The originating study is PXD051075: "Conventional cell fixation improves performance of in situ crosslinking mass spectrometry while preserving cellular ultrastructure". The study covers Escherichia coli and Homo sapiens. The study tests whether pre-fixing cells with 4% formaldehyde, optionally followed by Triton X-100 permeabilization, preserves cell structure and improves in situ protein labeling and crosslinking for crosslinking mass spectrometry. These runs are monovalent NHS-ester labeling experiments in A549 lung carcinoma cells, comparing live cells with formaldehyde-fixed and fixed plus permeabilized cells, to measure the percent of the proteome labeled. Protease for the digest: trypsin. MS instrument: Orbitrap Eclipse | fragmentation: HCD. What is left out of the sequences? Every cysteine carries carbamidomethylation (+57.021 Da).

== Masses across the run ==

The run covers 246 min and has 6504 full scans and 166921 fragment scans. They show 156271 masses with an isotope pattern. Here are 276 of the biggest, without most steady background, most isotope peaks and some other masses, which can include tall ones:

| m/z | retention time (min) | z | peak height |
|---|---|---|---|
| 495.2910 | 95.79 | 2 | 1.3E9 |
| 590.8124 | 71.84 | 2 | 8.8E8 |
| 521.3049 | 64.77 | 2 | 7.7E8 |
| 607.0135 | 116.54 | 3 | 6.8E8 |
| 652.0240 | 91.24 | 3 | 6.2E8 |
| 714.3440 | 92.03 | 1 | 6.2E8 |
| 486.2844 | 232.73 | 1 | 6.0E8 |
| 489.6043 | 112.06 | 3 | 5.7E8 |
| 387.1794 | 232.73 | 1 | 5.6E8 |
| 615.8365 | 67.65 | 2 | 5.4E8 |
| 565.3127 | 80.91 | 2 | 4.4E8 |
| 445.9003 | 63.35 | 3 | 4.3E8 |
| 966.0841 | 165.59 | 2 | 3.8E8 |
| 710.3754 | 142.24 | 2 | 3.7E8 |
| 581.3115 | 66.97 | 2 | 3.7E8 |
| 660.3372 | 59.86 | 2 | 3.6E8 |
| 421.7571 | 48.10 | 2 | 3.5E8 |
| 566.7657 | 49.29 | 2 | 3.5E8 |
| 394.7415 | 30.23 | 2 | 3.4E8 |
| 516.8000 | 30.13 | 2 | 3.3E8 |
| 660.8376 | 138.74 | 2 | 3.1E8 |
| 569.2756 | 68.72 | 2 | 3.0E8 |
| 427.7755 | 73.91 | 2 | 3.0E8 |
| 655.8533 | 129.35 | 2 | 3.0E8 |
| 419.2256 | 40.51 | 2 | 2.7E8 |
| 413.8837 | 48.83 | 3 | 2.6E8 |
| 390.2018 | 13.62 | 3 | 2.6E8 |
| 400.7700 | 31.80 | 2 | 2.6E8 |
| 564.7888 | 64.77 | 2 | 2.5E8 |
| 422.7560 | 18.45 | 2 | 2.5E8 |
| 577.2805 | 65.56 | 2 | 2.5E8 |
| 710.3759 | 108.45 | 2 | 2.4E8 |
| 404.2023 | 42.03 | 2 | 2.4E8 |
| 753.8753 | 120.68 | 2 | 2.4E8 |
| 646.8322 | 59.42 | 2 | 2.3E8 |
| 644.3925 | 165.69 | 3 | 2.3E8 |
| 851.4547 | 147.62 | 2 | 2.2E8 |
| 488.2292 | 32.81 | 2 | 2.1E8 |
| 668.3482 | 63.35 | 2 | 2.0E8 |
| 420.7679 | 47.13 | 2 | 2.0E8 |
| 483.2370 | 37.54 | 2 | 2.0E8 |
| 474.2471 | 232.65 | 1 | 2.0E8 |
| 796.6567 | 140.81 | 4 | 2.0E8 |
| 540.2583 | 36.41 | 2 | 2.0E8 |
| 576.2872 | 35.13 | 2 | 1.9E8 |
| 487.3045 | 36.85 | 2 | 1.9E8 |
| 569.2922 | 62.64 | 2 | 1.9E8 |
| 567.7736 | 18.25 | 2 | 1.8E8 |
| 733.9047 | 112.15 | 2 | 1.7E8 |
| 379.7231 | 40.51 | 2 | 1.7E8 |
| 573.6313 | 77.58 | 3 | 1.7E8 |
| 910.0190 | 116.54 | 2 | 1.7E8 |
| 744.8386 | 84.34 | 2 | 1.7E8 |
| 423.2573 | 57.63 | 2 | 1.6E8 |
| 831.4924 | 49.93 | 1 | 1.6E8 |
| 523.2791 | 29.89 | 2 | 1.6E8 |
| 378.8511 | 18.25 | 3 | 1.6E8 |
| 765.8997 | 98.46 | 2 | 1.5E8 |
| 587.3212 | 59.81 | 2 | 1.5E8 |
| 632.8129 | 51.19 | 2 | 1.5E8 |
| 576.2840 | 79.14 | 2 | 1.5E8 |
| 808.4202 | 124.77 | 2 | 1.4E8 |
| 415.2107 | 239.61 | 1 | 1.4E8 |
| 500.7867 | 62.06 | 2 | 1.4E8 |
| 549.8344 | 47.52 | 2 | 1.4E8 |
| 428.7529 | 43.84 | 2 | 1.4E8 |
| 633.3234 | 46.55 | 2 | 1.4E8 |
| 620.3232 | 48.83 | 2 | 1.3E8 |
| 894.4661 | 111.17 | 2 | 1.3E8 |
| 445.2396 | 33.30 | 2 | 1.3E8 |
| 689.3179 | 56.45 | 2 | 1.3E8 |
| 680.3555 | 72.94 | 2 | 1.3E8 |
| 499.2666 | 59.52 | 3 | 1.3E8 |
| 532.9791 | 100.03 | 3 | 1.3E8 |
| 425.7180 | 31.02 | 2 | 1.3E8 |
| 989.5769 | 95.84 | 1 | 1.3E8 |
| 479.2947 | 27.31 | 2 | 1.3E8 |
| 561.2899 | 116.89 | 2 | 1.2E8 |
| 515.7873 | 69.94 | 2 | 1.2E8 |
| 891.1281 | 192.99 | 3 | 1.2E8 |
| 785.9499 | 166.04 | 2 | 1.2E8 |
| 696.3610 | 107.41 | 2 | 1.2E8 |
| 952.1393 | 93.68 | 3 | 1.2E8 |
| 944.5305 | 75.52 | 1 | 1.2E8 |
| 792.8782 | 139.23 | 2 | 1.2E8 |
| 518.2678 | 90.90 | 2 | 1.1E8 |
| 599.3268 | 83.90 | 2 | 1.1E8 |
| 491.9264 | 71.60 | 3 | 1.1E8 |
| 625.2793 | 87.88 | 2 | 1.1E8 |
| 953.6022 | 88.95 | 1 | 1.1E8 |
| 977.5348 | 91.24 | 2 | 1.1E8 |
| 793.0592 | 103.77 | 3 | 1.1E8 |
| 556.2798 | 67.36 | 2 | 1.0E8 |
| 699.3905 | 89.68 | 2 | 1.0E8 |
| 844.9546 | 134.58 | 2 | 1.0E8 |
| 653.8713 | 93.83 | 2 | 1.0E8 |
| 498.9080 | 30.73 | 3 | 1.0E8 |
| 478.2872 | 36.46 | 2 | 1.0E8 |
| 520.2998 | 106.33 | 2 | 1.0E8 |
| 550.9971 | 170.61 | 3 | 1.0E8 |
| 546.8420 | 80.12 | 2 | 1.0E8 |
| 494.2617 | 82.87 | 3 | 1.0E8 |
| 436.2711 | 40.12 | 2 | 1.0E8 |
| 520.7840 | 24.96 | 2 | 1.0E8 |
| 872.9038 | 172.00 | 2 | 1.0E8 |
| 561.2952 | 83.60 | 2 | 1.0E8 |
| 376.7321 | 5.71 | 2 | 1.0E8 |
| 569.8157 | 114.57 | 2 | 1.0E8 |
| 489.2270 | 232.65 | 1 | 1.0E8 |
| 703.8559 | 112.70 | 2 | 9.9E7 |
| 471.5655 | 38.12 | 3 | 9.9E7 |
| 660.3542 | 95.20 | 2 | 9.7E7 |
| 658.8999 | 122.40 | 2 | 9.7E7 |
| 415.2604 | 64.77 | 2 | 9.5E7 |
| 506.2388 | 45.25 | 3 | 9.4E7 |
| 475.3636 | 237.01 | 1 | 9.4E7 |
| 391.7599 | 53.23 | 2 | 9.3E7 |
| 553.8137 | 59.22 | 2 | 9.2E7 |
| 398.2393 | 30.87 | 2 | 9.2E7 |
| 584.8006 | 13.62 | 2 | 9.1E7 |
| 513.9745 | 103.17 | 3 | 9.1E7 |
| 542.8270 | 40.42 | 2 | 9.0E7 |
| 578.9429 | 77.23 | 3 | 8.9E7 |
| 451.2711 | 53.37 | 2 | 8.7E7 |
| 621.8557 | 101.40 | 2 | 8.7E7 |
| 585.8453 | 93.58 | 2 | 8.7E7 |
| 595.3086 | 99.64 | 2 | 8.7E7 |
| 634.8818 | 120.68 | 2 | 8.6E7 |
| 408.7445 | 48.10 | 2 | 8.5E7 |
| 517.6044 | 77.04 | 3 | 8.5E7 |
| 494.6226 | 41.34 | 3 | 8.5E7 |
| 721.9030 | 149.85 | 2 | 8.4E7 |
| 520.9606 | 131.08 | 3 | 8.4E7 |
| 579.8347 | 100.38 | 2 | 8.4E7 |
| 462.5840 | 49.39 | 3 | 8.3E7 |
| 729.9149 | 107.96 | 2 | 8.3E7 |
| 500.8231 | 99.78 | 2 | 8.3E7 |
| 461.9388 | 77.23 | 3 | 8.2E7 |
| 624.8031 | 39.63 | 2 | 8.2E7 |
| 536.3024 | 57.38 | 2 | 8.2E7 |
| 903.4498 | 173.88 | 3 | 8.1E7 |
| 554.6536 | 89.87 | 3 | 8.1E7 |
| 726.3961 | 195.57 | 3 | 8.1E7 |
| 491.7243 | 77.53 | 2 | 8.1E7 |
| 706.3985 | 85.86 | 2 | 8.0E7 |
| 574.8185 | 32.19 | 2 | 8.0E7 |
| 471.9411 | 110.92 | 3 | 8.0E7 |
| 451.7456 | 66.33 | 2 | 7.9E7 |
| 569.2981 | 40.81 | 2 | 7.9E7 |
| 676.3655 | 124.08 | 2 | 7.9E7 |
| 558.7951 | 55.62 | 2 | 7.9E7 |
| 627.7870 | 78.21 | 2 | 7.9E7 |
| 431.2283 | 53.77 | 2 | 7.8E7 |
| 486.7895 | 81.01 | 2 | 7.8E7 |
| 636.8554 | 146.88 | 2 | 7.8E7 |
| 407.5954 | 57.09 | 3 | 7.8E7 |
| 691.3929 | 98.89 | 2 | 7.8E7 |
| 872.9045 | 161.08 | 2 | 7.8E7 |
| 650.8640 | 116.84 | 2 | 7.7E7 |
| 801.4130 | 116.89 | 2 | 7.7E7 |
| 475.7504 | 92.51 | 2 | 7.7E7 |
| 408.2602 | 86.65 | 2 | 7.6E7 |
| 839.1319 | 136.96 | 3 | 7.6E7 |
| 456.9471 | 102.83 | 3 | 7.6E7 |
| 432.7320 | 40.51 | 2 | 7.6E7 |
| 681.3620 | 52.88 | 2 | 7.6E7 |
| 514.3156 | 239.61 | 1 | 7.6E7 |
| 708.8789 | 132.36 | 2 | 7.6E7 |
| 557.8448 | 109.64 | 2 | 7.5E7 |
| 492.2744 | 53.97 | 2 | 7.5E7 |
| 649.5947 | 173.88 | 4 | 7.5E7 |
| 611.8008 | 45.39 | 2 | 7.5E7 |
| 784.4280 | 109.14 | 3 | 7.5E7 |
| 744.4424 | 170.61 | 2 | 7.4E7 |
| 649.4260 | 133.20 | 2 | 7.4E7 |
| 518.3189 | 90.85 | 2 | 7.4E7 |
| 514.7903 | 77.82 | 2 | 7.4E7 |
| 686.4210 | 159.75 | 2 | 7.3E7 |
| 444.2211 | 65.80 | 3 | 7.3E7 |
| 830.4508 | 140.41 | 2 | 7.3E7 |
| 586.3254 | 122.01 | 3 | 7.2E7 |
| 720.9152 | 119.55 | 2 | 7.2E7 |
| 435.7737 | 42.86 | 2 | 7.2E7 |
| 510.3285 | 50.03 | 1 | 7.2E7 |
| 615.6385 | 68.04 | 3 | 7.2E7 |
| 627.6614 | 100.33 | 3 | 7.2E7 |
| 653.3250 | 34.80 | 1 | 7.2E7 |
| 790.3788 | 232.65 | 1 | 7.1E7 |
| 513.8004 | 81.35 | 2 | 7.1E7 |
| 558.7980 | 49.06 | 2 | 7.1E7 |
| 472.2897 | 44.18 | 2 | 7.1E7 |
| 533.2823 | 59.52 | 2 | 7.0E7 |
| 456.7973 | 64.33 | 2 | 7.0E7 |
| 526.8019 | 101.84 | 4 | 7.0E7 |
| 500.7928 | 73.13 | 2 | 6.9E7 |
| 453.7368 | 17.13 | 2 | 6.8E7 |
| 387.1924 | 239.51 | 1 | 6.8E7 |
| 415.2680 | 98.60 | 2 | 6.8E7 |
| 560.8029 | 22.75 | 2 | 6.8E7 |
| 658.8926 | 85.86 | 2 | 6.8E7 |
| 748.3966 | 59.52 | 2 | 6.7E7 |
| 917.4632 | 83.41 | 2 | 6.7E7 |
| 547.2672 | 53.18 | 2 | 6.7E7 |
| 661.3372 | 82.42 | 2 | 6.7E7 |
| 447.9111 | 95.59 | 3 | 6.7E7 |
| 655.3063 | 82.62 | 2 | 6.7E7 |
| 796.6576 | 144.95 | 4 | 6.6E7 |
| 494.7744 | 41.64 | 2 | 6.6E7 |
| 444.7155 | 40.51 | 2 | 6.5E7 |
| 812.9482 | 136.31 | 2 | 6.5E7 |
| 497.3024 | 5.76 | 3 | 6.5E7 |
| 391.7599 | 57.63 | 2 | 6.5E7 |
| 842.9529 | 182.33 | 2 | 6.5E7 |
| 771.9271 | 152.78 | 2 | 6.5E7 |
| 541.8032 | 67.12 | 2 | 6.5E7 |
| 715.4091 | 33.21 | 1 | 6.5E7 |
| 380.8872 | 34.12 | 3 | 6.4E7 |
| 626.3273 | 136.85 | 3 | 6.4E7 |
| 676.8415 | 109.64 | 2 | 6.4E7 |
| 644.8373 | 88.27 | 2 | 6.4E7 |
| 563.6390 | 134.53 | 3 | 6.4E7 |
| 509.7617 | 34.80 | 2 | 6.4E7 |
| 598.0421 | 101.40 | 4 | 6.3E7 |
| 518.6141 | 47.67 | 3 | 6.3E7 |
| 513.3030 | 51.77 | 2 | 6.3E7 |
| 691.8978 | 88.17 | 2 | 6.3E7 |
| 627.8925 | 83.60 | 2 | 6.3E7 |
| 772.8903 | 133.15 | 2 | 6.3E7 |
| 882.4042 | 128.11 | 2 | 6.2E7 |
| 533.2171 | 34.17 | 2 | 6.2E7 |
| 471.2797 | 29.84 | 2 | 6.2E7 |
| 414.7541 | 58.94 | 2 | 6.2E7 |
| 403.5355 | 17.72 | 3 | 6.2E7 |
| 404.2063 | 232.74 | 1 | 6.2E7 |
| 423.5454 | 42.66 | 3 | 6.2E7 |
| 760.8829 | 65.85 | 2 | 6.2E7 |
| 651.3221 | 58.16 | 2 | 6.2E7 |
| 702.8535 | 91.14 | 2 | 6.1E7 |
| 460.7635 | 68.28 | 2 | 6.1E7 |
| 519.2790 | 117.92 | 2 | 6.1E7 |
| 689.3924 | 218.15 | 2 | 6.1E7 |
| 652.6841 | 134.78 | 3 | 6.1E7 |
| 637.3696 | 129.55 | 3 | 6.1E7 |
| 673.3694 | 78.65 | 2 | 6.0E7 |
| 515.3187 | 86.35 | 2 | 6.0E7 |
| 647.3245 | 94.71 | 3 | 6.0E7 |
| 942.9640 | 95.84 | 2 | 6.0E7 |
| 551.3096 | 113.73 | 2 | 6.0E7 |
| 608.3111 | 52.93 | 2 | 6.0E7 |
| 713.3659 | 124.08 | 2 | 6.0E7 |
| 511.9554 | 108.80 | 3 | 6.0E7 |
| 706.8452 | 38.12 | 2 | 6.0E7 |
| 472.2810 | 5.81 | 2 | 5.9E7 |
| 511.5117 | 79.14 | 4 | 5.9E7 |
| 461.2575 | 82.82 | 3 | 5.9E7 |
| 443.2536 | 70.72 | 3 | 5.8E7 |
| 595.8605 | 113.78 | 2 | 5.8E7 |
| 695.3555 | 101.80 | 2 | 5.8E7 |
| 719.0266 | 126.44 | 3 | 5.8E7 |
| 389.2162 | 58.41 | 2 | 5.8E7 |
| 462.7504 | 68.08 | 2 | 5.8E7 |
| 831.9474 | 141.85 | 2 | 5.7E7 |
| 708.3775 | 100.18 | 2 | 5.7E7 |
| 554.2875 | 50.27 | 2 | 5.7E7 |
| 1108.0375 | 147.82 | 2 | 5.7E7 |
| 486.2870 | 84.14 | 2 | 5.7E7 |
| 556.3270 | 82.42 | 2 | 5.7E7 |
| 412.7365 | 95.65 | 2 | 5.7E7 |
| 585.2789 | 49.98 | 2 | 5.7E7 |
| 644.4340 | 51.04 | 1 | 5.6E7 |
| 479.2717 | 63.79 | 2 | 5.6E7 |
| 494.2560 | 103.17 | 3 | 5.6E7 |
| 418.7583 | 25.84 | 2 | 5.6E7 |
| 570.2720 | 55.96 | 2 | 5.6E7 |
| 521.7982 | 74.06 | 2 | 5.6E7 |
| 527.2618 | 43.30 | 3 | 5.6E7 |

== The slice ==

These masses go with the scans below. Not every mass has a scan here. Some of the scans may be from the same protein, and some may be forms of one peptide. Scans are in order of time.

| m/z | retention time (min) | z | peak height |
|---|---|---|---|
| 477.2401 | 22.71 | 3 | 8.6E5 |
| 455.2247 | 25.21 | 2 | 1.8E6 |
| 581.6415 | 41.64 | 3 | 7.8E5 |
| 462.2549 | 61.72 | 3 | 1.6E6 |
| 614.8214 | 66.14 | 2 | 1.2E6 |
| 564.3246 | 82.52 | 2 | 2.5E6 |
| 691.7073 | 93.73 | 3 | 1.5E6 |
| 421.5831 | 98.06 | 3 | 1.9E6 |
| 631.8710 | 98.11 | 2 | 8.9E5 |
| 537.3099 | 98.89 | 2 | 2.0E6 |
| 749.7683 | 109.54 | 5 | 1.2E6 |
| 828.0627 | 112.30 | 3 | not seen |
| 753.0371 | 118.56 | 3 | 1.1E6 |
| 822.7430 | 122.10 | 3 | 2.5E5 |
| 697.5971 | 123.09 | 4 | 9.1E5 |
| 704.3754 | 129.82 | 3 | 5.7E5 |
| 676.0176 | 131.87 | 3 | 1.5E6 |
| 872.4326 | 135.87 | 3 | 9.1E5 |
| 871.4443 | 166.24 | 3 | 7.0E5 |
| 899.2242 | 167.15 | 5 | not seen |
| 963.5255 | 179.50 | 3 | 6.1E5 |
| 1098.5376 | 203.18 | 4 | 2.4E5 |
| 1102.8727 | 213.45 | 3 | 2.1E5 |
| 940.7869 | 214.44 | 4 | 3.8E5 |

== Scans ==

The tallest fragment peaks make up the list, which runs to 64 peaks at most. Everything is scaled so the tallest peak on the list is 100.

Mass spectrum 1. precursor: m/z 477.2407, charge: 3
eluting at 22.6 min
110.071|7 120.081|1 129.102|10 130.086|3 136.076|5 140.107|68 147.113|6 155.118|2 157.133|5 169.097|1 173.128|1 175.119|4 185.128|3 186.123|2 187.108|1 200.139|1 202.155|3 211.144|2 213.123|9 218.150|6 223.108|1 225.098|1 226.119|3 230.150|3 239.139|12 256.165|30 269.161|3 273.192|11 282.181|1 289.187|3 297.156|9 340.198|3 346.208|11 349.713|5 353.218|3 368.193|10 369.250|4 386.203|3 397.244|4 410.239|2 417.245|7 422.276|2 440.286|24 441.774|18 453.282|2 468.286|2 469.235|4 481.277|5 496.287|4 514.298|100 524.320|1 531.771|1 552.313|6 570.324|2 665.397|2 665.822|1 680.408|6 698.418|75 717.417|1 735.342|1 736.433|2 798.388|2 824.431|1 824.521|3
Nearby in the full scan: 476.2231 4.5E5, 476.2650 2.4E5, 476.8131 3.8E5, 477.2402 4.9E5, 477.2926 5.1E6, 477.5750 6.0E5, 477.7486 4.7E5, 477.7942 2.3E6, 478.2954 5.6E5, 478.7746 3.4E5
Best candidate: VTK(+56.03)HSTVQHSYS, probability 0.30 / YGYTDIDLLSAAK, probability 0.10
Peak identities for the first candidate: 110.071 imm. H; 136.076 imm. Y; 665.822 y11(2+); 173.128 a2

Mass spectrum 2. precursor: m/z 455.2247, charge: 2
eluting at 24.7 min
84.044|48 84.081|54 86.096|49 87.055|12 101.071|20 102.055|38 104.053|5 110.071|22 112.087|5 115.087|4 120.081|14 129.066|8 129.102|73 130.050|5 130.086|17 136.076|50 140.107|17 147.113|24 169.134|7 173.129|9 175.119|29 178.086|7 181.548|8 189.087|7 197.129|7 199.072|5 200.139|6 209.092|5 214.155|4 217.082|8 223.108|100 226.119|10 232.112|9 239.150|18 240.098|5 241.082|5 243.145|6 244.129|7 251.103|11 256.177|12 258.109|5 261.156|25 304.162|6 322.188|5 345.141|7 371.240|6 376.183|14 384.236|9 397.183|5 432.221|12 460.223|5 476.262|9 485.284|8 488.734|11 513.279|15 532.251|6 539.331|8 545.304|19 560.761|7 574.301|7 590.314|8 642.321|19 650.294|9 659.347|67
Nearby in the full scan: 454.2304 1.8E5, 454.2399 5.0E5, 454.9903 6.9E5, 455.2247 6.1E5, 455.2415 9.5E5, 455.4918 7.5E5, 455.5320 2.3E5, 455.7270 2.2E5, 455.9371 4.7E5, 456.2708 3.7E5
Best candidate: SYNLQER, probability 0.99
Peak identities: 223.108 a2; 659.347 y5; 136.076 imm. Y; 86.096 imm. L/I; 84.044 imm. E-18; 102.055 imm. E; 175.119 y1; 101.071 imm. Q; 642.321 y5-17; 545.304 y4; 87.055 imm. N; 432.221 y3; 251.103 b2; 304.162 y2; 112.087 imm. R-17; 460.223 b4-18

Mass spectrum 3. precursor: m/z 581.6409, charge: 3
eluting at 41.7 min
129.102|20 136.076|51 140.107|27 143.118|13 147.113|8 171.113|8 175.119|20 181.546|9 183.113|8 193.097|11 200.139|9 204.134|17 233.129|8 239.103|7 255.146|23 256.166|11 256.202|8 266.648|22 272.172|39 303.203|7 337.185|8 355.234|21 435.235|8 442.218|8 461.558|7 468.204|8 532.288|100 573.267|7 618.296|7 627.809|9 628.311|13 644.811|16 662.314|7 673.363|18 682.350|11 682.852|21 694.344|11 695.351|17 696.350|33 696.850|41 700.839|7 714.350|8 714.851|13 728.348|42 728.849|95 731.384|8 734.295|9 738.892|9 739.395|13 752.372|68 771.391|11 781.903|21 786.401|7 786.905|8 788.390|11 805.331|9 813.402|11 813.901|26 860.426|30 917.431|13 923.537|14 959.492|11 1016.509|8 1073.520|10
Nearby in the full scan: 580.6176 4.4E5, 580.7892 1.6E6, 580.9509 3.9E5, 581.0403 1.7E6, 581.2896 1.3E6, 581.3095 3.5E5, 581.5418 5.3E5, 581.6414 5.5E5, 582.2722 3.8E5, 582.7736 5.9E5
Best candidate: VAK(+56.03)VSQGVEDGPDTKR selected as M+1, probability 0.90
Peak identities: 355.234 b3; 175.119 y1; 673.363 y6; 644.811 y12(2+); 917.431 y8; 143.118 a2; 694.344 y13(2+); 788.390 y7; 1073.520 y10; 337.185 y6(2+); 786.905 y14(2+) 13C; 171.113 b2; 1016.509 y9; 786.401 y14(2+)

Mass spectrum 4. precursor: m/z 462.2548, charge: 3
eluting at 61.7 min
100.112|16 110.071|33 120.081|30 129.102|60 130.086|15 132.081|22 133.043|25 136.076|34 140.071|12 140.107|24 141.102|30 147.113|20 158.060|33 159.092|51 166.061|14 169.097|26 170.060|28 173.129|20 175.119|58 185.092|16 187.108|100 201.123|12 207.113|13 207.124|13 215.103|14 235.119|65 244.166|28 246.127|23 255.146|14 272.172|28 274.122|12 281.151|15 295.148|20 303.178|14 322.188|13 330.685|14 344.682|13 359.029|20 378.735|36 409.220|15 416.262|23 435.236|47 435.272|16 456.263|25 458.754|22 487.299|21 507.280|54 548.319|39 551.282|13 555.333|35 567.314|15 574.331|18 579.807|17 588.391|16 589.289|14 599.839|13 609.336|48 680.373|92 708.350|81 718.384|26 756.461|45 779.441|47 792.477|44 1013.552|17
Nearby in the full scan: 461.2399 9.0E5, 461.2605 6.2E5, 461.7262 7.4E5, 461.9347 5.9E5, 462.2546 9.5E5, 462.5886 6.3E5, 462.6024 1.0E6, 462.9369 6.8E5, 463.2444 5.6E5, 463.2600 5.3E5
Best candidate: WGKPHVASLSFR, probability 0.99
Peak identities: 680.373 y6; 175.119 y1; 507.280 y9(2+); 159.092 imm. W; 609.336 y5; 779.441 y7; 110.071 imm. H; 120.081 imm. F; 458.754 y8(2+); 295.148 b5-17(2+); 1013.552 y9; 409.220 y3; 589.289 b5-17; 322.188 y2; 344.682 b6-17(2+); 599.839 y11(2+)
Another precursor seems to contribute: KPMVVLGSSALQR, 3+, precursor 462.60. Ions: 303.178 y2; 416.262 y3; 456.263 b4; 487.299 y4; 555.333 b5; 574.331 y5; 718.384 y7

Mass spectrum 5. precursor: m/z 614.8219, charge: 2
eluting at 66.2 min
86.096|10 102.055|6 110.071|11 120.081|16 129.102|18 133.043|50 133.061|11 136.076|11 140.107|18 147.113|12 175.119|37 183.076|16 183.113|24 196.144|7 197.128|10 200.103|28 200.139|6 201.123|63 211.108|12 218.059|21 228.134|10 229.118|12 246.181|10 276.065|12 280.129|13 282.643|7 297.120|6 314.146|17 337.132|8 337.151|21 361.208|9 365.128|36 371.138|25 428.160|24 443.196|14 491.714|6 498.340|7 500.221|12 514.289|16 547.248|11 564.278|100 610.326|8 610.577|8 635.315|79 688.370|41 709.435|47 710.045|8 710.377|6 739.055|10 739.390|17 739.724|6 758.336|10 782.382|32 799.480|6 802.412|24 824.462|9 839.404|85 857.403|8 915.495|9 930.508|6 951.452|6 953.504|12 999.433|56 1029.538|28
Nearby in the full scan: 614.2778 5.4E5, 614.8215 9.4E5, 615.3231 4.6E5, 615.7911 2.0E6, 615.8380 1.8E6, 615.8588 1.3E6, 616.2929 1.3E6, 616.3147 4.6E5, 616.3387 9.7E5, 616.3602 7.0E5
Best candidate: AQNLNPMVDVK, probability 0.99
Peak identities: 688.370 y6; 200.103 b2; 1029.538 y9; 802.412 y7; 129.102 y1-18; 314.146 b3; 183.076 b2-17; 147.113 y1; 86.096 imm. L/I; 246.181 y2; 915.495 y8; 361.208 y3; 297.120 b3-17
Another precursor seems to contribute: EVCGFAPYER, 2+, precursor 614.28. Ions: 175.119 y1; 229.118 b2; 564.278 y4; 635.315 y5; 782.382 y6; 839.404 y7; 999.433 y8

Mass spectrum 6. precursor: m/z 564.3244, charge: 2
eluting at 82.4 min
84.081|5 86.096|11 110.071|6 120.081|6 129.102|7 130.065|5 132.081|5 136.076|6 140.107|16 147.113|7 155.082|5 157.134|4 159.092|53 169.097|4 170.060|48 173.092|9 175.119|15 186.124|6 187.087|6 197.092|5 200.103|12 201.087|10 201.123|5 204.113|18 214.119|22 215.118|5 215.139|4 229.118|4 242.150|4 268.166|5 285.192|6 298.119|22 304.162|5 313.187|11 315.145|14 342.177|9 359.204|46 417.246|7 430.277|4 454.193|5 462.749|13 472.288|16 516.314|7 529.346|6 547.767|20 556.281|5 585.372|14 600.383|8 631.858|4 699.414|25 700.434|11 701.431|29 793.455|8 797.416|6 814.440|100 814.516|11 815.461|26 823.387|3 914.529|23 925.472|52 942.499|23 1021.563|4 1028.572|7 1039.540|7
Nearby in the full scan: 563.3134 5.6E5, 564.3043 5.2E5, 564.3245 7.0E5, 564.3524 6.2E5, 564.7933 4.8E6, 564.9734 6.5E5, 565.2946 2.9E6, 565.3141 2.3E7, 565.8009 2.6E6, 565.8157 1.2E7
Best candidate: VNVDK(+56.03)VLER, probability 0.90
Peak identities: 815.461 y6; 914.529 y7; 214.119 b2; 175.119 y1; 313.187 b3; 700.434 y5; 86.096 imm. L/I; 417.246 y3; 516.314 y4; 1028.572 y8; 186.124 a2; 285.192 a3; 197.092 b2-17; 304.162 y2

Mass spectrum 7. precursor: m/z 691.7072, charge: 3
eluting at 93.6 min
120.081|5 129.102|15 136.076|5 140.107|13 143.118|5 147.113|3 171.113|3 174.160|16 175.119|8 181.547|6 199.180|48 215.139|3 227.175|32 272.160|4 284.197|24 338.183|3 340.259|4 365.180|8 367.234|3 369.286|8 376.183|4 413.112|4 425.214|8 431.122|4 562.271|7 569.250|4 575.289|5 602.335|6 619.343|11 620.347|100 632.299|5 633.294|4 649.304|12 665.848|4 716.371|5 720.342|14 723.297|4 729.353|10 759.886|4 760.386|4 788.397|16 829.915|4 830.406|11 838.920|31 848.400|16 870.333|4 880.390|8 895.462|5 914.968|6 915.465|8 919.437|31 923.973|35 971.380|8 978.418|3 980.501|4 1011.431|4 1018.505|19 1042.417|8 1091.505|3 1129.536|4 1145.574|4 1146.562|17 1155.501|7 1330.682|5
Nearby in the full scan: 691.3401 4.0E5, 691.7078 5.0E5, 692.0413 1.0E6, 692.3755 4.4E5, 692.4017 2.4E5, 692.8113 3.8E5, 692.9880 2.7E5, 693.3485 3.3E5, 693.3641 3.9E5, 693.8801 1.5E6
Best candidate: LLGLTGSTK(+56.03)QVAQASHSYR, probability 0.90
Peak identities: 199.180 a2; 923.973 y17(2+); 227.175 b2; 919.437 y8; 838.920 y15(2+); 284.197 b3; 1018.505 y9; 1146.562 y10; 788.397 y14(2+); 848.400 y7; 720.342 y6; 649.304 y5; 175.119 y1; 425.214 y3; 915.465 y17-17(2+); 562.271 y4; 914.968 y17-18(2+); 895.462 y16(2+); 716.371 y12(2+); 136.076 imm. Y; 143.118 int LG-28; 1330.682 y11; 760.386 y13(2+) 13C; 759.886 y13(2+); 665.848 y11(2+); 829.915 y15-18(2+); 272.160 int GLT; 1129.536 y10-17; 338.183 y2; 171.113 int LG; 215.139 int LT

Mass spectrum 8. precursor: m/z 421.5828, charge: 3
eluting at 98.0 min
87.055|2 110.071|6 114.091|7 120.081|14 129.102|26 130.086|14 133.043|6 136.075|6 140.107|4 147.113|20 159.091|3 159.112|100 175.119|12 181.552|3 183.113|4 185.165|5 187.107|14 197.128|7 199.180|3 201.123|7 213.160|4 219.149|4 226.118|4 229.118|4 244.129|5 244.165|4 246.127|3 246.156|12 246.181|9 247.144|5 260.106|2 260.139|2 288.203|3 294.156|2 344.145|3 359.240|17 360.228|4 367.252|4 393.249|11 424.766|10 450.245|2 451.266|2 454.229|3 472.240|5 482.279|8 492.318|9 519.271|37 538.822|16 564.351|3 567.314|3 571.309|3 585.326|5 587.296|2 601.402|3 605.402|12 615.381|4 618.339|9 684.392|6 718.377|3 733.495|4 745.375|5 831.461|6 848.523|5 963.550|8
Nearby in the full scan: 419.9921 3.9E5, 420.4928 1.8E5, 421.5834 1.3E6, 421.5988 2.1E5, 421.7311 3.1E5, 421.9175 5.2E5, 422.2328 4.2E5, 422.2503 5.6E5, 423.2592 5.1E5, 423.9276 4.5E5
Best candidate: SVLDDKLVFVK, probability 0.99
Peak identities: 159.112 a2; 129.102 y1-18; 147.113 y1; 538.822 y9(2+); 187.107 b2; 120.081 imm. F; 130.086 y1-17; 605.402 y5; 393.249 y3; 424.766 y7(2+); 246.181 y2; 492.318 y4; 963.550 y8; 482.279 y8(2+); 197.128 y3(2+); 201.123 int LD-28; 848.523 y7; 244.129 int DK; 472.240 int LDDK; 185.165 int VL-28; 247.144 int VF; 229.118 int LD; 213.160 int VL; 219.149 int VF-28; 367.252 y6(2+); 360.228 int LVF; 733.495 y6; 344.145 int LDD

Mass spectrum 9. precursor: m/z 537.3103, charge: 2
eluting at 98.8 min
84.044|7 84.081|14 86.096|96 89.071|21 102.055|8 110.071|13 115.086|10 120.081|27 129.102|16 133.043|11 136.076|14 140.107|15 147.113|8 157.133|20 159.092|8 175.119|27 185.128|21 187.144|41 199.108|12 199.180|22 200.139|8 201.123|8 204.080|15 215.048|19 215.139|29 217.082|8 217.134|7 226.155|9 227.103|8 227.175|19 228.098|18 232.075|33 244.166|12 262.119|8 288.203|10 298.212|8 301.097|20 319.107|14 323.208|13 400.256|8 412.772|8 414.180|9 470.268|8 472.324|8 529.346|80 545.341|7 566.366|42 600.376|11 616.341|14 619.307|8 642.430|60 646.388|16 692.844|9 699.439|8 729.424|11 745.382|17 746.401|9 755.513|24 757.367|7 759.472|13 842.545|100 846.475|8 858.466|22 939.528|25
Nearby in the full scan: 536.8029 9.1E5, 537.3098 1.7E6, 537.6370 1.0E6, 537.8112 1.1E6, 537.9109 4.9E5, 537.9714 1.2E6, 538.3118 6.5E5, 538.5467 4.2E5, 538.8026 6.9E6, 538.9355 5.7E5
Best candidate: ACSLLGK(+56.03)LR, probability 0.90
Peak identities: 842.545 y7; 86.096 imm. L/I; 529.346 y4; 642.430 y5; 232.075 b2; 175.119 y1; 755.513 y6; 199.180 int LL-28; 301.097 b3-18; 227.175 int LL; 204.080 a2; 319.107 b3; 133.043 imm. C(cam); 288.203 y2; 414.180 b4-18; 298.212 int K(+56.03)L; 472.324 y3; 412.772 y7-18(2+); 201.123 int SL

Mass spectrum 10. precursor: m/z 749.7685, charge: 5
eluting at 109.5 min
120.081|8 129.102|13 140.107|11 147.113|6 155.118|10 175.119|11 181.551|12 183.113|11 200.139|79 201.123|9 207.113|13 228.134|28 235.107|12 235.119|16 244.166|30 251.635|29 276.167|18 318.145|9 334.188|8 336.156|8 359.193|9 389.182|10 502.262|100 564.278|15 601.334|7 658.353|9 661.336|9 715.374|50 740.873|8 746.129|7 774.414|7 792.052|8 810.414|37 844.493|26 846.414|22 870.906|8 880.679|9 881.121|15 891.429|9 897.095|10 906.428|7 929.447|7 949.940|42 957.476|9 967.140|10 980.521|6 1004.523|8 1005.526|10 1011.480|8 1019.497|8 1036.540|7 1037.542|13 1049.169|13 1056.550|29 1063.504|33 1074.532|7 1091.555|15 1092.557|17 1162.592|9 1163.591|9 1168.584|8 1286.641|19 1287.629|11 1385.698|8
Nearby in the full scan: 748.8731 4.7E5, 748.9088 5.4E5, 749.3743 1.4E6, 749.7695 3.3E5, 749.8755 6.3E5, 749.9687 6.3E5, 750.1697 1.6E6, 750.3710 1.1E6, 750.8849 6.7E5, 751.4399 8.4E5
Best candidate: NISAGSLGSLLGHHHGQGAESDPHVTEPLMGGVPETR, probability 0.90
Peak identities: 502.262 y4; 200.139 a2; 715.374 y7; 810.414 y15(2+); 1063.504 b22(2+); 251.635 y4(2+); 1056.550 y10; 228.134 b2; 846.414 y8; 1286.641 y12; 276.167 y2; 235.119 int PH; 564.278 int PHVTE; 175.119 y1; 183.113 int IS-18; 967.140 b29(3+); 897.095 b27(3+); 201.123 int IS; 658.353 y6; 1011.480 y19(2+); 1385.698 y13; 334.188 int PHV; 929.447 b28(3+); 601.334 y5

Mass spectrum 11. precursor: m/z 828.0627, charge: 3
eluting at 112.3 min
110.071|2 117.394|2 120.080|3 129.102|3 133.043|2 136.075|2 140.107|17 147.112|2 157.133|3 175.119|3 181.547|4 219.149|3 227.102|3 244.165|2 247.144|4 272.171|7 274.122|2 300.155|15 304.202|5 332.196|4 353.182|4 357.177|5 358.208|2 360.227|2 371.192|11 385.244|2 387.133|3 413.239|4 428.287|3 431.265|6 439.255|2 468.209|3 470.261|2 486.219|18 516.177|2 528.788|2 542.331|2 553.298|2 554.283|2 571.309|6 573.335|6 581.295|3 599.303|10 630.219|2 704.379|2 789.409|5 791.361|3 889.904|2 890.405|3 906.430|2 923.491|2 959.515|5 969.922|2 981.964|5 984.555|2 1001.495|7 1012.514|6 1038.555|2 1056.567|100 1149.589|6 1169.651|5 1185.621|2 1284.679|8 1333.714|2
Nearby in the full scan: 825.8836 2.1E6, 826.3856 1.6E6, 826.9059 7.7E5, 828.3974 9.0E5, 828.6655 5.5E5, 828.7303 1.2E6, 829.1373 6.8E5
Best candidate: K(+56.03)FVLCPECENPETDLHVNPK, probability 0.40
Peak identities: 1149.589 y10; 431.265 b3; 304.202 a2; 332.196 b2; 157.133 a1; 890.405 y15(2+) 13C; 120.080 imm. F; 129.102 y1-18; 704.379 b5; 244.165 y2; 358.208 y3; 889.904 y15(2+); 147.112 y1; 133.043 imm. C(cam); 110.071 imm. H; 969.922 y16(2+); 923.491 y8

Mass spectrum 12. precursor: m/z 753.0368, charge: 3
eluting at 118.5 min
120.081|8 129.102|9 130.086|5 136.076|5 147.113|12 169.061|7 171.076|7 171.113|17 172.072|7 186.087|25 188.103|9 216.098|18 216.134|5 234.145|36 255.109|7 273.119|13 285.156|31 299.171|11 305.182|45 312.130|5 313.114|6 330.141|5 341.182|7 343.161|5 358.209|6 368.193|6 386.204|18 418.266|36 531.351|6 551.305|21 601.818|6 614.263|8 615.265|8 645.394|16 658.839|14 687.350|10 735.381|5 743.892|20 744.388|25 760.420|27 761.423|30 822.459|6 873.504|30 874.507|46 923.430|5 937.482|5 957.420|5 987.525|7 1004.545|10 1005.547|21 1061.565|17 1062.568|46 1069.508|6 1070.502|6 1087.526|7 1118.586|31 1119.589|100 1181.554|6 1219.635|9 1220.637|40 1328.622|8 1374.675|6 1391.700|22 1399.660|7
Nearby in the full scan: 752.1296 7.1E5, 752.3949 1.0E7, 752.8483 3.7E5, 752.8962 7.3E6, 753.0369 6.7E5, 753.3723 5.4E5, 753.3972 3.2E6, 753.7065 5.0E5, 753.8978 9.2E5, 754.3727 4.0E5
Best candidate: GQIIGNFQAFDEDTGLPAHAR, probability 0.90
Peak identities: 186.087 b2; 551.305 y5; 299.171 b3; 1328.622 y12; 120.081 imm. F; 169.061 b2-17; 1399.660 y13; 822.459 y8; 1181.554 y11; 923.430 y17(2+); 937.482 y9
Another precursor seems to contribute: IGNTGGMLDNILASK, 2+, precursor 752.40. Ions: 147.113 y1; 171.113 b2; 234.145 y2; 285.156 b3; 305.182 y3; 386.204 b4; 418.266 y4; 531.351 y5; 645.394 y6; 760.420 y7; 873.504 y8; 1004.545 y9; 1061.565 y10; 1118.586 y11; 1219.635 y12

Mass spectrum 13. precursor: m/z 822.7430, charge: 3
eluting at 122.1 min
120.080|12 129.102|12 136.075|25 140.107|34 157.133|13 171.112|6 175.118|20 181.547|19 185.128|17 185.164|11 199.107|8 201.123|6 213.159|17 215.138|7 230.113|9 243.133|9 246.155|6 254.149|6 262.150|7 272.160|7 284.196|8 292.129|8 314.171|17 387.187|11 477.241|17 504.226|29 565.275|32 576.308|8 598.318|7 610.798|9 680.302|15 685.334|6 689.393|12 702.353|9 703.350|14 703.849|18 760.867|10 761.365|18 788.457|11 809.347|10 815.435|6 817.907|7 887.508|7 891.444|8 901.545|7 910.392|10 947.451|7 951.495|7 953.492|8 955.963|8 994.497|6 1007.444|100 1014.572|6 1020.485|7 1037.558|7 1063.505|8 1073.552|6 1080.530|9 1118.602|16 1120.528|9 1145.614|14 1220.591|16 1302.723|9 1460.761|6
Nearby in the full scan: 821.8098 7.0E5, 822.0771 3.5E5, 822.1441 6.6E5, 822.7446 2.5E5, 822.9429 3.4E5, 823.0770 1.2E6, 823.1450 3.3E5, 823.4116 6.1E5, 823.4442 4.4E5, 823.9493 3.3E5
Best candidate: VLAPASTLQSSYQIPTEN(+0.98)SMTAR, probability 0.90
Peak identities: 1007.444 y9; 565.275 y5; 504.226 y9(2+); 136.075 imm. Y; 175.118 y1; 213.159 b2; 680.302 y6; 185.164 a2; 910.392 y8; 809.347 y7; 1120.528 y10; 284.196 b3; 1037.558 b11-18; 598.318 int PASTLQ; 246.155 y2

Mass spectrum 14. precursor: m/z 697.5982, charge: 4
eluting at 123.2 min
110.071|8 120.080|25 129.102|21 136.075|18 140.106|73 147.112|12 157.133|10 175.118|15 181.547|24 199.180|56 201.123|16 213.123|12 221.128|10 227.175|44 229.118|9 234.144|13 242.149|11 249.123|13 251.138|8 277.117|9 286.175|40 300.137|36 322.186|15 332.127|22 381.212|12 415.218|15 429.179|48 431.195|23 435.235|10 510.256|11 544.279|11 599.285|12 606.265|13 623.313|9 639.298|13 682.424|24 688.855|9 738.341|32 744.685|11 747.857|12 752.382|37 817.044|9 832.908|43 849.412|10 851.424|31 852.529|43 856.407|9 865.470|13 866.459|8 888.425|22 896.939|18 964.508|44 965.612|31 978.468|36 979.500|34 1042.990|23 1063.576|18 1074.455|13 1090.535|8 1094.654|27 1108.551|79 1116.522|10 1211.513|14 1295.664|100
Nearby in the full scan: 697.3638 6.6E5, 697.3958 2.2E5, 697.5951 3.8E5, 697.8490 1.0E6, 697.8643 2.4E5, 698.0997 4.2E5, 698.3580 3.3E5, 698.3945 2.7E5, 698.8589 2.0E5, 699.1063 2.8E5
Best candidate: LLLDTFEYQGLVK(+56.03)HTGGCHCGAVR, probability 0.40
Peak identities: 199.180 a2; 227.175 b2; 832.908 y15(2+); 978.468 y17(2+); 120.080 imm. F; 1042.990 y18(2+); 888.425 y16-17(2+); 896.939 y16(2+); 136.075 imm. Y; 175.118 y1; 1211.513 y11; 1074.455 y10; 606.265 y11(2+); 747.857 y13(2+); 744.685 y19(3+); 1116.522 y19(2+); 110.071 imm. H

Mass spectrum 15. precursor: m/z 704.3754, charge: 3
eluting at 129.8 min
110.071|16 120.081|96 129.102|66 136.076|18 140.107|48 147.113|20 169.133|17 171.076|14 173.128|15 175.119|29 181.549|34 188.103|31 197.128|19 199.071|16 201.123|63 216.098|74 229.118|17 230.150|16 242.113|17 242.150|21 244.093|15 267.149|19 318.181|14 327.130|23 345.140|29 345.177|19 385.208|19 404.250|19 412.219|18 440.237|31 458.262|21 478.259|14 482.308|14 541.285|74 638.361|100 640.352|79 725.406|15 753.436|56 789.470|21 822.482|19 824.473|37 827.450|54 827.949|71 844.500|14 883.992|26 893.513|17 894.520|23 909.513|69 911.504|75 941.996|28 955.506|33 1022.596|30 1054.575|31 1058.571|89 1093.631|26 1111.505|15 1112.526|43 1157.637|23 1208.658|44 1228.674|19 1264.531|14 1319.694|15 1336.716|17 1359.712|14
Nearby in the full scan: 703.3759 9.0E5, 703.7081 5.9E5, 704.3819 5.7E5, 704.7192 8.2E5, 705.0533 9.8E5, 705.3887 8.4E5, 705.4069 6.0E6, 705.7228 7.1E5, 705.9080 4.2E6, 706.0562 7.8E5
Best candidate: NTEIGFLQDALSK(+56.03)PHGTVK, probability 0.90
Peak identities: 638.361 y6; 120.081 imm. F; 216.098 b2; 827.949 y15(2+) 13C; 909.513 y8; 129.102 y1-18; 827.450 y15(2+); 1208.658 y11; 188.103 a2; 1022.596 y9; 345.140 b3; 1093.631 y10; 883.992 y16(2+); 327.130 b3-18; 147.113 y1; 404.250 y4; 822.482 y7; 1336.716 y12; 110.071 imm. H; 199.071 b2-17; 1319.694 y12-17; 725.406 y13(2+); 318.181 int IGF

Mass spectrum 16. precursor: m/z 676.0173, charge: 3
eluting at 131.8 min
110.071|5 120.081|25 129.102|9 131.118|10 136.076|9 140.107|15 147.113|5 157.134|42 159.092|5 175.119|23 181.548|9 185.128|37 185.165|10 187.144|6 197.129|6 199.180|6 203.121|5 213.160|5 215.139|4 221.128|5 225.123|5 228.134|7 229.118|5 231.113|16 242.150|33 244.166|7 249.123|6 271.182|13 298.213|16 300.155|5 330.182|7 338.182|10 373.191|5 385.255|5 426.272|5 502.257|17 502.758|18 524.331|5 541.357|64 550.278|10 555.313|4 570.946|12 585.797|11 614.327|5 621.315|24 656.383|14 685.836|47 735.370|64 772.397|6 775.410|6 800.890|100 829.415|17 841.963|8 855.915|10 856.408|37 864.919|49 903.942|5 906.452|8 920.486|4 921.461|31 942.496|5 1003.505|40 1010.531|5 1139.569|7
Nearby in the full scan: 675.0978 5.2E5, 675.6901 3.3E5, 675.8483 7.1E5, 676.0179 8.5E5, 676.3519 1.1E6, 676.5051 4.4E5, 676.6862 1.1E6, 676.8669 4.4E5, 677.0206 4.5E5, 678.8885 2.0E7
Best candidate: ALLQMVEAAGAAEDDPLRR, probability 0.99
Peak identities: 800.890 y15(2+); 541.357 y4; 735.370 y14(2+); 864.919 y16(2+); 685.836 y13(2+); 157.134 a2; 185.128 b2; 856.408 y16-17(2+); 242.150 int LQ; 921.461 y17(2+); 621.315 y12(2+); 175.119 y1; 298.213 b3; 656.383 b6; 271.182 y4(2+); 585.797 y11(2+); 855.915 y16-18(2+); 550.278 y10(2+); 426.272 b4; 373.191 int LQM; 300.155 int VEA; 524.331 y4-17; 229.118 int VE

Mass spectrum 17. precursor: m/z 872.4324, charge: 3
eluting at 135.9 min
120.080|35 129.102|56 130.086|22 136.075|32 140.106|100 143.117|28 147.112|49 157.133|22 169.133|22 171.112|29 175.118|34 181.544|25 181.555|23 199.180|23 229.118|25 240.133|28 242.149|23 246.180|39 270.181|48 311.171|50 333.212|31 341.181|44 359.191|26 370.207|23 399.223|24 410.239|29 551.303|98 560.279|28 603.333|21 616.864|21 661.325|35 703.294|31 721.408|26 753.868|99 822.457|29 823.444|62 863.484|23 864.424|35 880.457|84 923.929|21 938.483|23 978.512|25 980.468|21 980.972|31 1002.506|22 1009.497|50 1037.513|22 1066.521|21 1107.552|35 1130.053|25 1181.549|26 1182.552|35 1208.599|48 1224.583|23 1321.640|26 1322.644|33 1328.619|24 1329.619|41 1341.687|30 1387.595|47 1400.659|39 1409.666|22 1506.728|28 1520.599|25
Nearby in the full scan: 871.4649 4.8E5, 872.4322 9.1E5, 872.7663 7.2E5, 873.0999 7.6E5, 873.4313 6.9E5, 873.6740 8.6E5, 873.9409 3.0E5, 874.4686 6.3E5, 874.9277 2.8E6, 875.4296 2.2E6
Best candidate: SSK(+56.03)GQIIGNFQAFDEDTGLPAHAR, probability 0.40
Peak identities: 551.303 y5; 341.181 b3-18; 1182.552 y11 13C; 120.080 imm. F; 175.118 y1; 822.457 y8; 1181.549 y11; 721.408 y7; 359.191 b3; 1328.619 y12; 1066.521 y10

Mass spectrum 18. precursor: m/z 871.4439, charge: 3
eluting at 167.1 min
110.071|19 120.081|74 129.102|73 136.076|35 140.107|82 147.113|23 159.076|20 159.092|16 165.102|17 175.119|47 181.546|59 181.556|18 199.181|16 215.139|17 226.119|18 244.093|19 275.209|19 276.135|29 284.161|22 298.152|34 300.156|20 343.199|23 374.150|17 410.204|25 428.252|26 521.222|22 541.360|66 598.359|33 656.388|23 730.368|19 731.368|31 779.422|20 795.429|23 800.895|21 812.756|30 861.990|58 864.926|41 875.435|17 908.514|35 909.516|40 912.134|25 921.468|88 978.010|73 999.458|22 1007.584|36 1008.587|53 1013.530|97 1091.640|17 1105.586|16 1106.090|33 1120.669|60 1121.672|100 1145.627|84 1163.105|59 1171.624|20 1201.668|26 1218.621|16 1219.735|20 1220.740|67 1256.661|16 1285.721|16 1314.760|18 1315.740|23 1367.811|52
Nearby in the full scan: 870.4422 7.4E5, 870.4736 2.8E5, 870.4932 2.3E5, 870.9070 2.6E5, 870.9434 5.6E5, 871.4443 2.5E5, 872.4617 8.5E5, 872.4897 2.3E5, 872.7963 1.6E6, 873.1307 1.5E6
Best candidate: SAQDK(+56.03)ALLQMVEAAGAAEDDPLRR selected as M+1, probability 0.40
Peak identities: 1013.530 y19(2+); 921.468 y17(2+); 978.010 y18(2+); 541.360 y4; 1163.105 y21(2+); 175.119 y1; 864.926 y16(2+); 1106.090 y20(2+) 13C; 656.388 y5; 800.895 y15(2+); 159.076 b2; 300.156 int VEA; 1105.586 y20(2+); 1218.621 y22-17(2+)

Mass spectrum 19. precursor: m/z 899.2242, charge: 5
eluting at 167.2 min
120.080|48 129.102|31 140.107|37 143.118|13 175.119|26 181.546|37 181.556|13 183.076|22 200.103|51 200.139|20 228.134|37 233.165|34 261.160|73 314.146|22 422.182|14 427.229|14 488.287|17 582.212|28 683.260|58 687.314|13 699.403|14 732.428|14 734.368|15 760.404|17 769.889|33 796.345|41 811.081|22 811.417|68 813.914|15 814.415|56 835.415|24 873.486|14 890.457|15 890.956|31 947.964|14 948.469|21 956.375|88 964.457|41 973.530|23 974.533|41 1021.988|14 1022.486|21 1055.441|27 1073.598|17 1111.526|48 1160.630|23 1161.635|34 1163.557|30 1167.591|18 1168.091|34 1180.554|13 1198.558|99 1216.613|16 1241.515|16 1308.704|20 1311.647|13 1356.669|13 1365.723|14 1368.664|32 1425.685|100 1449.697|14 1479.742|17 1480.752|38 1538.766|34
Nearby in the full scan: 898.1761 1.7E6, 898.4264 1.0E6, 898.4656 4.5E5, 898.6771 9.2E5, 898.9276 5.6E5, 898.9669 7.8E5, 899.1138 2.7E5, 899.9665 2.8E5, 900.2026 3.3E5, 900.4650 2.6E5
Best candidate: AQNLNPMVDVKVDTEDIEKKPESFFTQFDAVCLTCCSR, probability 0.90
Peak identities: 956.375 y7; 683.260 y5; 200.103 b2; 120.080 imm. F; 796.345 y6; 582.212 y4; 1055.441 y8; 175.119 y1; 314.146 b3; 183.076 b2-17; 1479.742 b26-18(2+); 1241.515 y10; 422.182 y3; 427.229 b4
Another precursor seems to contribute: LFIGGLSFETTEESLR, 2+, precursor 899.96. Ions: 261.160 b2; 488.287 b5; 734.368 y6; 835.415 y7; 964.457 y8; 1111.526 y9; 1198.558 y10; 1311.647 y11; 1368.664 y12; 1425.685 y13; 1538.766 y14

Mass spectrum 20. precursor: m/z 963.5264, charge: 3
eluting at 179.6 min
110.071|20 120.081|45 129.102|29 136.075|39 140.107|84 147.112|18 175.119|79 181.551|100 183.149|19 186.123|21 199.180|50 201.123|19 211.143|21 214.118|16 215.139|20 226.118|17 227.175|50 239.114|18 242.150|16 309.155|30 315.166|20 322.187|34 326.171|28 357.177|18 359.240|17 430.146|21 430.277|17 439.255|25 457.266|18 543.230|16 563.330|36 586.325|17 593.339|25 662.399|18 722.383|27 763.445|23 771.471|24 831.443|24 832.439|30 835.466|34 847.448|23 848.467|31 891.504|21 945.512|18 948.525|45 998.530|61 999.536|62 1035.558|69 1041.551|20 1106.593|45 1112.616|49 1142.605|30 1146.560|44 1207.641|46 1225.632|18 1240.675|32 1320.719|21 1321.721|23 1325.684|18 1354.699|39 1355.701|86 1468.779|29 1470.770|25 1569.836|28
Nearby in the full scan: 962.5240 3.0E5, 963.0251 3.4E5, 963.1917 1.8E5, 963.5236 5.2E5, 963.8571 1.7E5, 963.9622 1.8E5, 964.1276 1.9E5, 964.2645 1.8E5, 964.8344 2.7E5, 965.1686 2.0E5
Best candidate: FLDPLPTSGITPGATVLTASGQTVGK(+56.03)FR selected as M+1, probability 0.90
Peak identities: 175.119 y1; 1035.558 y9; 1207.641 y11; 1106.593 y10; 948.525 y8; 120.081 imm. F; 563.330 y4; 322.187 y2; 1142.605 b11; 1468.779 b15; 326.171 int LDP; 439.255 int LDPL; 1321.721 y12 13C; 763.445 y6; 1320.719 y12; 891.504 y7; 1041.551 b10; 662.399 y5; 586.325 b5; 226.118 int PGA

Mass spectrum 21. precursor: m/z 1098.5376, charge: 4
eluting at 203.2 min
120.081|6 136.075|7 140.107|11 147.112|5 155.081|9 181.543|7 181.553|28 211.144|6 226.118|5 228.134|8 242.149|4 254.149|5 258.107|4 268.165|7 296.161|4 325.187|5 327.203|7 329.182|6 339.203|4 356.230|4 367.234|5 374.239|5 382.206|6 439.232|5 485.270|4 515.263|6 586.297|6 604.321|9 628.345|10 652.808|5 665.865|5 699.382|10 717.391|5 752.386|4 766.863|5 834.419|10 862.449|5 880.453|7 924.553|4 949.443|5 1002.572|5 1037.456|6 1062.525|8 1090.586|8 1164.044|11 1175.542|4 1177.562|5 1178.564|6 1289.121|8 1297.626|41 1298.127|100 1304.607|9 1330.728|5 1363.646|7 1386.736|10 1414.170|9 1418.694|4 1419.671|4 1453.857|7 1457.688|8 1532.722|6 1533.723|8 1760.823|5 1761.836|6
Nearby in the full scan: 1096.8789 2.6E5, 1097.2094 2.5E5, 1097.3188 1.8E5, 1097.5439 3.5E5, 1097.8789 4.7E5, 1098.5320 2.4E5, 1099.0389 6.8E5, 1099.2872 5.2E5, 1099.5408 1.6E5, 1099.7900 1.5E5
Best candidate: ASIGAGFIYPLVGTMSTMPGLPTRPCFYDIDLDTETEQVK, probability 0.90
Peak identities: 1298.127 y22(2+) 13C; 1297.626 y22(2+); 1164.044 y19(2+); 699.382 b8-18; 834.419 y7; 604.321 y5; 1062.525 y9; 1289.121 y22-17(2+); 1090.586 b11; 136.075 imm. Y; 880.453 b9; 268.165 int PGL; 1178.564 y10 13C; 329.182 b4; 586.297 b7-18; 120.081 imm. F; 382.206 b5-18; 717.391 b8; 254.149 b3-18; 1177.562 y10; 147.112 y1; 374.239 y3; 439.232 b6-18; 367.234 int PLVG; 949.443 y8; 862.449 b9-18; 356.230 y3-18; 485.270 y4-18; 242.149 int IGA

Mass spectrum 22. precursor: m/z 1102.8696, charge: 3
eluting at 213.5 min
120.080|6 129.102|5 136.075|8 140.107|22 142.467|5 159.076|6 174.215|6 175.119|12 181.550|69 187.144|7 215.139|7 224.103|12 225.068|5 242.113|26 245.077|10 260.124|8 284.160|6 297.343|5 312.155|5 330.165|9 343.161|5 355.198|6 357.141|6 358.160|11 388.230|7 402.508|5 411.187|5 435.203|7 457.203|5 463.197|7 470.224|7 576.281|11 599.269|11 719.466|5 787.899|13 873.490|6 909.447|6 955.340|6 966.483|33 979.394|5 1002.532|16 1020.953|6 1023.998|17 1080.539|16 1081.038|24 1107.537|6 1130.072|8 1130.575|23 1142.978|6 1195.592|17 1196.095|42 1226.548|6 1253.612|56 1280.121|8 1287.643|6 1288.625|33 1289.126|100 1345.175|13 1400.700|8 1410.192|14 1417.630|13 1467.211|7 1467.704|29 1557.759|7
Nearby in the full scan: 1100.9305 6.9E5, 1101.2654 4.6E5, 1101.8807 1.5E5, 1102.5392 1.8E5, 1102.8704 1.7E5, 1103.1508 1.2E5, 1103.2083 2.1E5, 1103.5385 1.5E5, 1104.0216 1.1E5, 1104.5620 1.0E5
Best candidate: ASTLDEIADMVLDNMIASGQLDESIRENVR selected as M+1, probability 0.99
Peak identities: 1289.126 y23(2+) 13C; 1196.095 y21(2+) 13C; 1288.625 y23(2+); 966.483 y17(2+); 1467.704 y26(2+) 13C; 242.113 b3-18; 1081.038 y19(2+) 13C; 1130.575 y20(2+) 13C; 1195.592 y21(2+); 1023.998 y18(2+); 1002.532 y8; 1080.539 y19(2+); 1345.175 y24(2+); 175.119 y1; 358.160 int LDE; 599.269 b6-18; 330.165 int TLD; 1130.072 y20(2+); 1280.121 y23-17(2+); 260.124 b3; 1467.211 y26(2+); 388.230 y3; 470.224 b5-18; 355.198 b4-18; 873.490 y7; 159.076 b2; 312.155 int TLD-18; 343.161 int LDN

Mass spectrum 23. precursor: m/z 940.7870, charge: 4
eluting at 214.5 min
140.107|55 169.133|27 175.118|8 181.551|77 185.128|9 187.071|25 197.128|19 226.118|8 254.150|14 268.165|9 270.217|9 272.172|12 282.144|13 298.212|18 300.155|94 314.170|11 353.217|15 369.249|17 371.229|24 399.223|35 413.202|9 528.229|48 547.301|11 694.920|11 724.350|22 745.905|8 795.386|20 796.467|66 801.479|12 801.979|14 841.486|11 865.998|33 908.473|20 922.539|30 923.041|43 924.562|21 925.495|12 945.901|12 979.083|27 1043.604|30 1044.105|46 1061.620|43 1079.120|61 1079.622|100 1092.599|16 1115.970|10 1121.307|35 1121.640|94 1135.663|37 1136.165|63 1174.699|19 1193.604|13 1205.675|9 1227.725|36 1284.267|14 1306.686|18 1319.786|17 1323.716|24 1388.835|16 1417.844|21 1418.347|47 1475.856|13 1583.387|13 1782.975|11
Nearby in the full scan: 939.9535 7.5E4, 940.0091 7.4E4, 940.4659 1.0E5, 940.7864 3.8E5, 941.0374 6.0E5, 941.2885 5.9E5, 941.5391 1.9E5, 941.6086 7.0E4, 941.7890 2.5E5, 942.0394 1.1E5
Best candidate: EGLVPVSEDPVAIK(+56.03)IAELLENVTLIHKPVSLQPR, probability 0.90
Peak identities: 1079.622 y19(2+) 13C; 300.155 b3; 1121.640 y30(3+) 13C; 796.467 y7; 1136.165 y20(2+) 13C; 1079.120 y19(2+); 528.229 int PVSED; 1418.347 y25(2+) 13C; 1044.105 y18(2+) 13C; 1061.620 y9; 923.041 y16(2+) 13C; 1135.663 y20(2+); 1227.725 y21(2+); 399.223 b4; 1121.307 y30(3+); 865.998 y15(2+); 922.539 y16(2+); 1043.604 y18(2+); 979.083 y17(2+); 169.133 int VP-28; 187.071 b2; 371.229 a4; 1417.844 y25(2+); 924.562 y8; 197.128 int VP; 1174.699 y10; 298.212 int IK(+56.03); 1306.686 b13; 369.249 int AIK(+56.03); 1319.786 y23(2+); 1388.835 y12; 801.979 y14(2+) 13C; 1284.267 y22(2+); 1193.604 b12; 282.144 b3-18; 1583.387 y28(2+); 272.172 y2; 801.479 y14(2+); 694.920 y12(2+); 314.170 int IAE; 270.217 int IK(+56.03)-28; 268.165 int PVA; 185.128 int AI; 413.202 int PVSE; 226.118 int QP; 745.905 b14(2+); 175.118 y1

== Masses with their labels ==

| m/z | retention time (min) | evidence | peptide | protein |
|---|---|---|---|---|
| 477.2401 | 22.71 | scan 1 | VTK(+56.03)HSTVQHSYS (only a guess) | DSG2, if the peptide is right |
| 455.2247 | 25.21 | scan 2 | SYNLQER | SLC4A2 |
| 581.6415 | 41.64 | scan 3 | VAK(+56.03)VSQGVEDGPDTKR selected as M+1 | SAE1 |
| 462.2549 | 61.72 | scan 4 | WGKPHVASLSFR | SLC4A2 (or a close relative) |
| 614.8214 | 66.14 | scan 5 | AQNLNPMVDVK | SAE1 |
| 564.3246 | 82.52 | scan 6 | VNVDK(+56.03)VLER | VAMP3 (or a close relative) |
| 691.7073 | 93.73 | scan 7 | LLGLTGSTK(+56.03)QVAQASHSYR | SCO2 |
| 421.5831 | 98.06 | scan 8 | SVLDDKLVFVK | ANO6 |
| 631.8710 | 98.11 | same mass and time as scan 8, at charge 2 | SVLDDKLVFVK | ANO6 |
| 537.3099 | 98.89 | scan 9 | ACSLLGK(+56.03)LR | DARS2 |
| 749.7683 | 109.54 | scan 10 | NISAGSLGSLLGHHHGQGAESDPHVTEPLMGGVPETR | SLC4A2 |
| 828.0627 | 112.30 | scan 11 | K(+56.03)FVLCPECENPETDLHVNPK (only a guess) | EIF5, if the peptide is right |
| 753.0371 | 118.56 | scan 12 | GQIIGNFQAFDEDTGLPAHAR | DSG2 |
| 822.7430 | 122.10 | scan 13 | VLAPASTLQSSYQIPTEN(+0.98)SMTAR | DSG2 |
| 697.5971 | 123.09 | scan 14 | LLLDTFEYQGLVK(+56.03)HTGGCHCGAVR (only a guess) | CENPV, if the peptide is right |
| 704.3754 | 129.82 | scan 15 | NTEIGFLQDALSK(+56.03)PHGTVK | DARS2 |
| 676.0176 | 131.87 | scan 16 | ALLQMVEAAGAAEDDPLRR | SLC4A2 |
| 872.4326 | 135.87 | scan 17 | SSK(+56.03)GQIIGNFQAFDEDTGLPAHAR (only a guess) | DSG2, if the peptide is right |
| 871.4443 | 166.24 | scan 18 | SAQDK(+56.03)ALLQMVEAAGAAEDDPLRR selected as M+1 (only a guess) | SLC4A2, if the peptide is right |
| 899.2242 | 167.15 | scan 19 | AQNLNPMVDVKVDTEDIEKKPESFFTQFDAVCLTCCSR | SAE1 |
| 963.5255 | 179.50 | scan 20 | FLDPLPTSGITPGATVLTASGQTVGK(+56.03)FR selected as M+1 | IBA57 |
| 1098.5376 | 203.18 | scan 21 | ASIGAGFIYPLVGTMSTMPGLPTRPCFYDIDLDTETEQVK | MTHFD1L |
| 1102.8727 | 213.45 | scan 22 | ASTLDEIADMVLDNMIASGQLDESIRENVR selected as M+1 | SLC4A7 |
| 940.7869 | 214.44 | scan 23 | EGLVPVSEDPVAIK(+56.03)IAELLENVTLIHKPVSLQPR | USP10 |

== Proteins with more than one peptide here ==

- Scans 2, 4, 10 and 16: 4 peptides of Anion exchange protein 2 (SLC4A2, P04920). These scans cover residues 232-238, 360-371, 441-477 and 659-677 of its 1241 residues. 1 of the peptides could also come from a close relative. Scan 18 may belong here too.
- Scans 3, 5 and 19: 3 peptides of SUMO-activating enzyme subunit 1 (SAE1, Q9UBE0). These scans cover residues 99-136 and 181-196 of its 346 residues.
- Scans 9 and 15: 2 peptides of Aspartate--tRNA ligase, mitochondrial (DARS2, Q6PI48). These scans cover residues 350-368 and 448-456 of its 645 residues.
- Scans 12 and 13: 2 peptides of Desmoglein-2 (DSG2, Q14126). These scans cover residues 407-427 and 1050-1072 of its 1118 residues. Scans 1 and 17 may belong here too.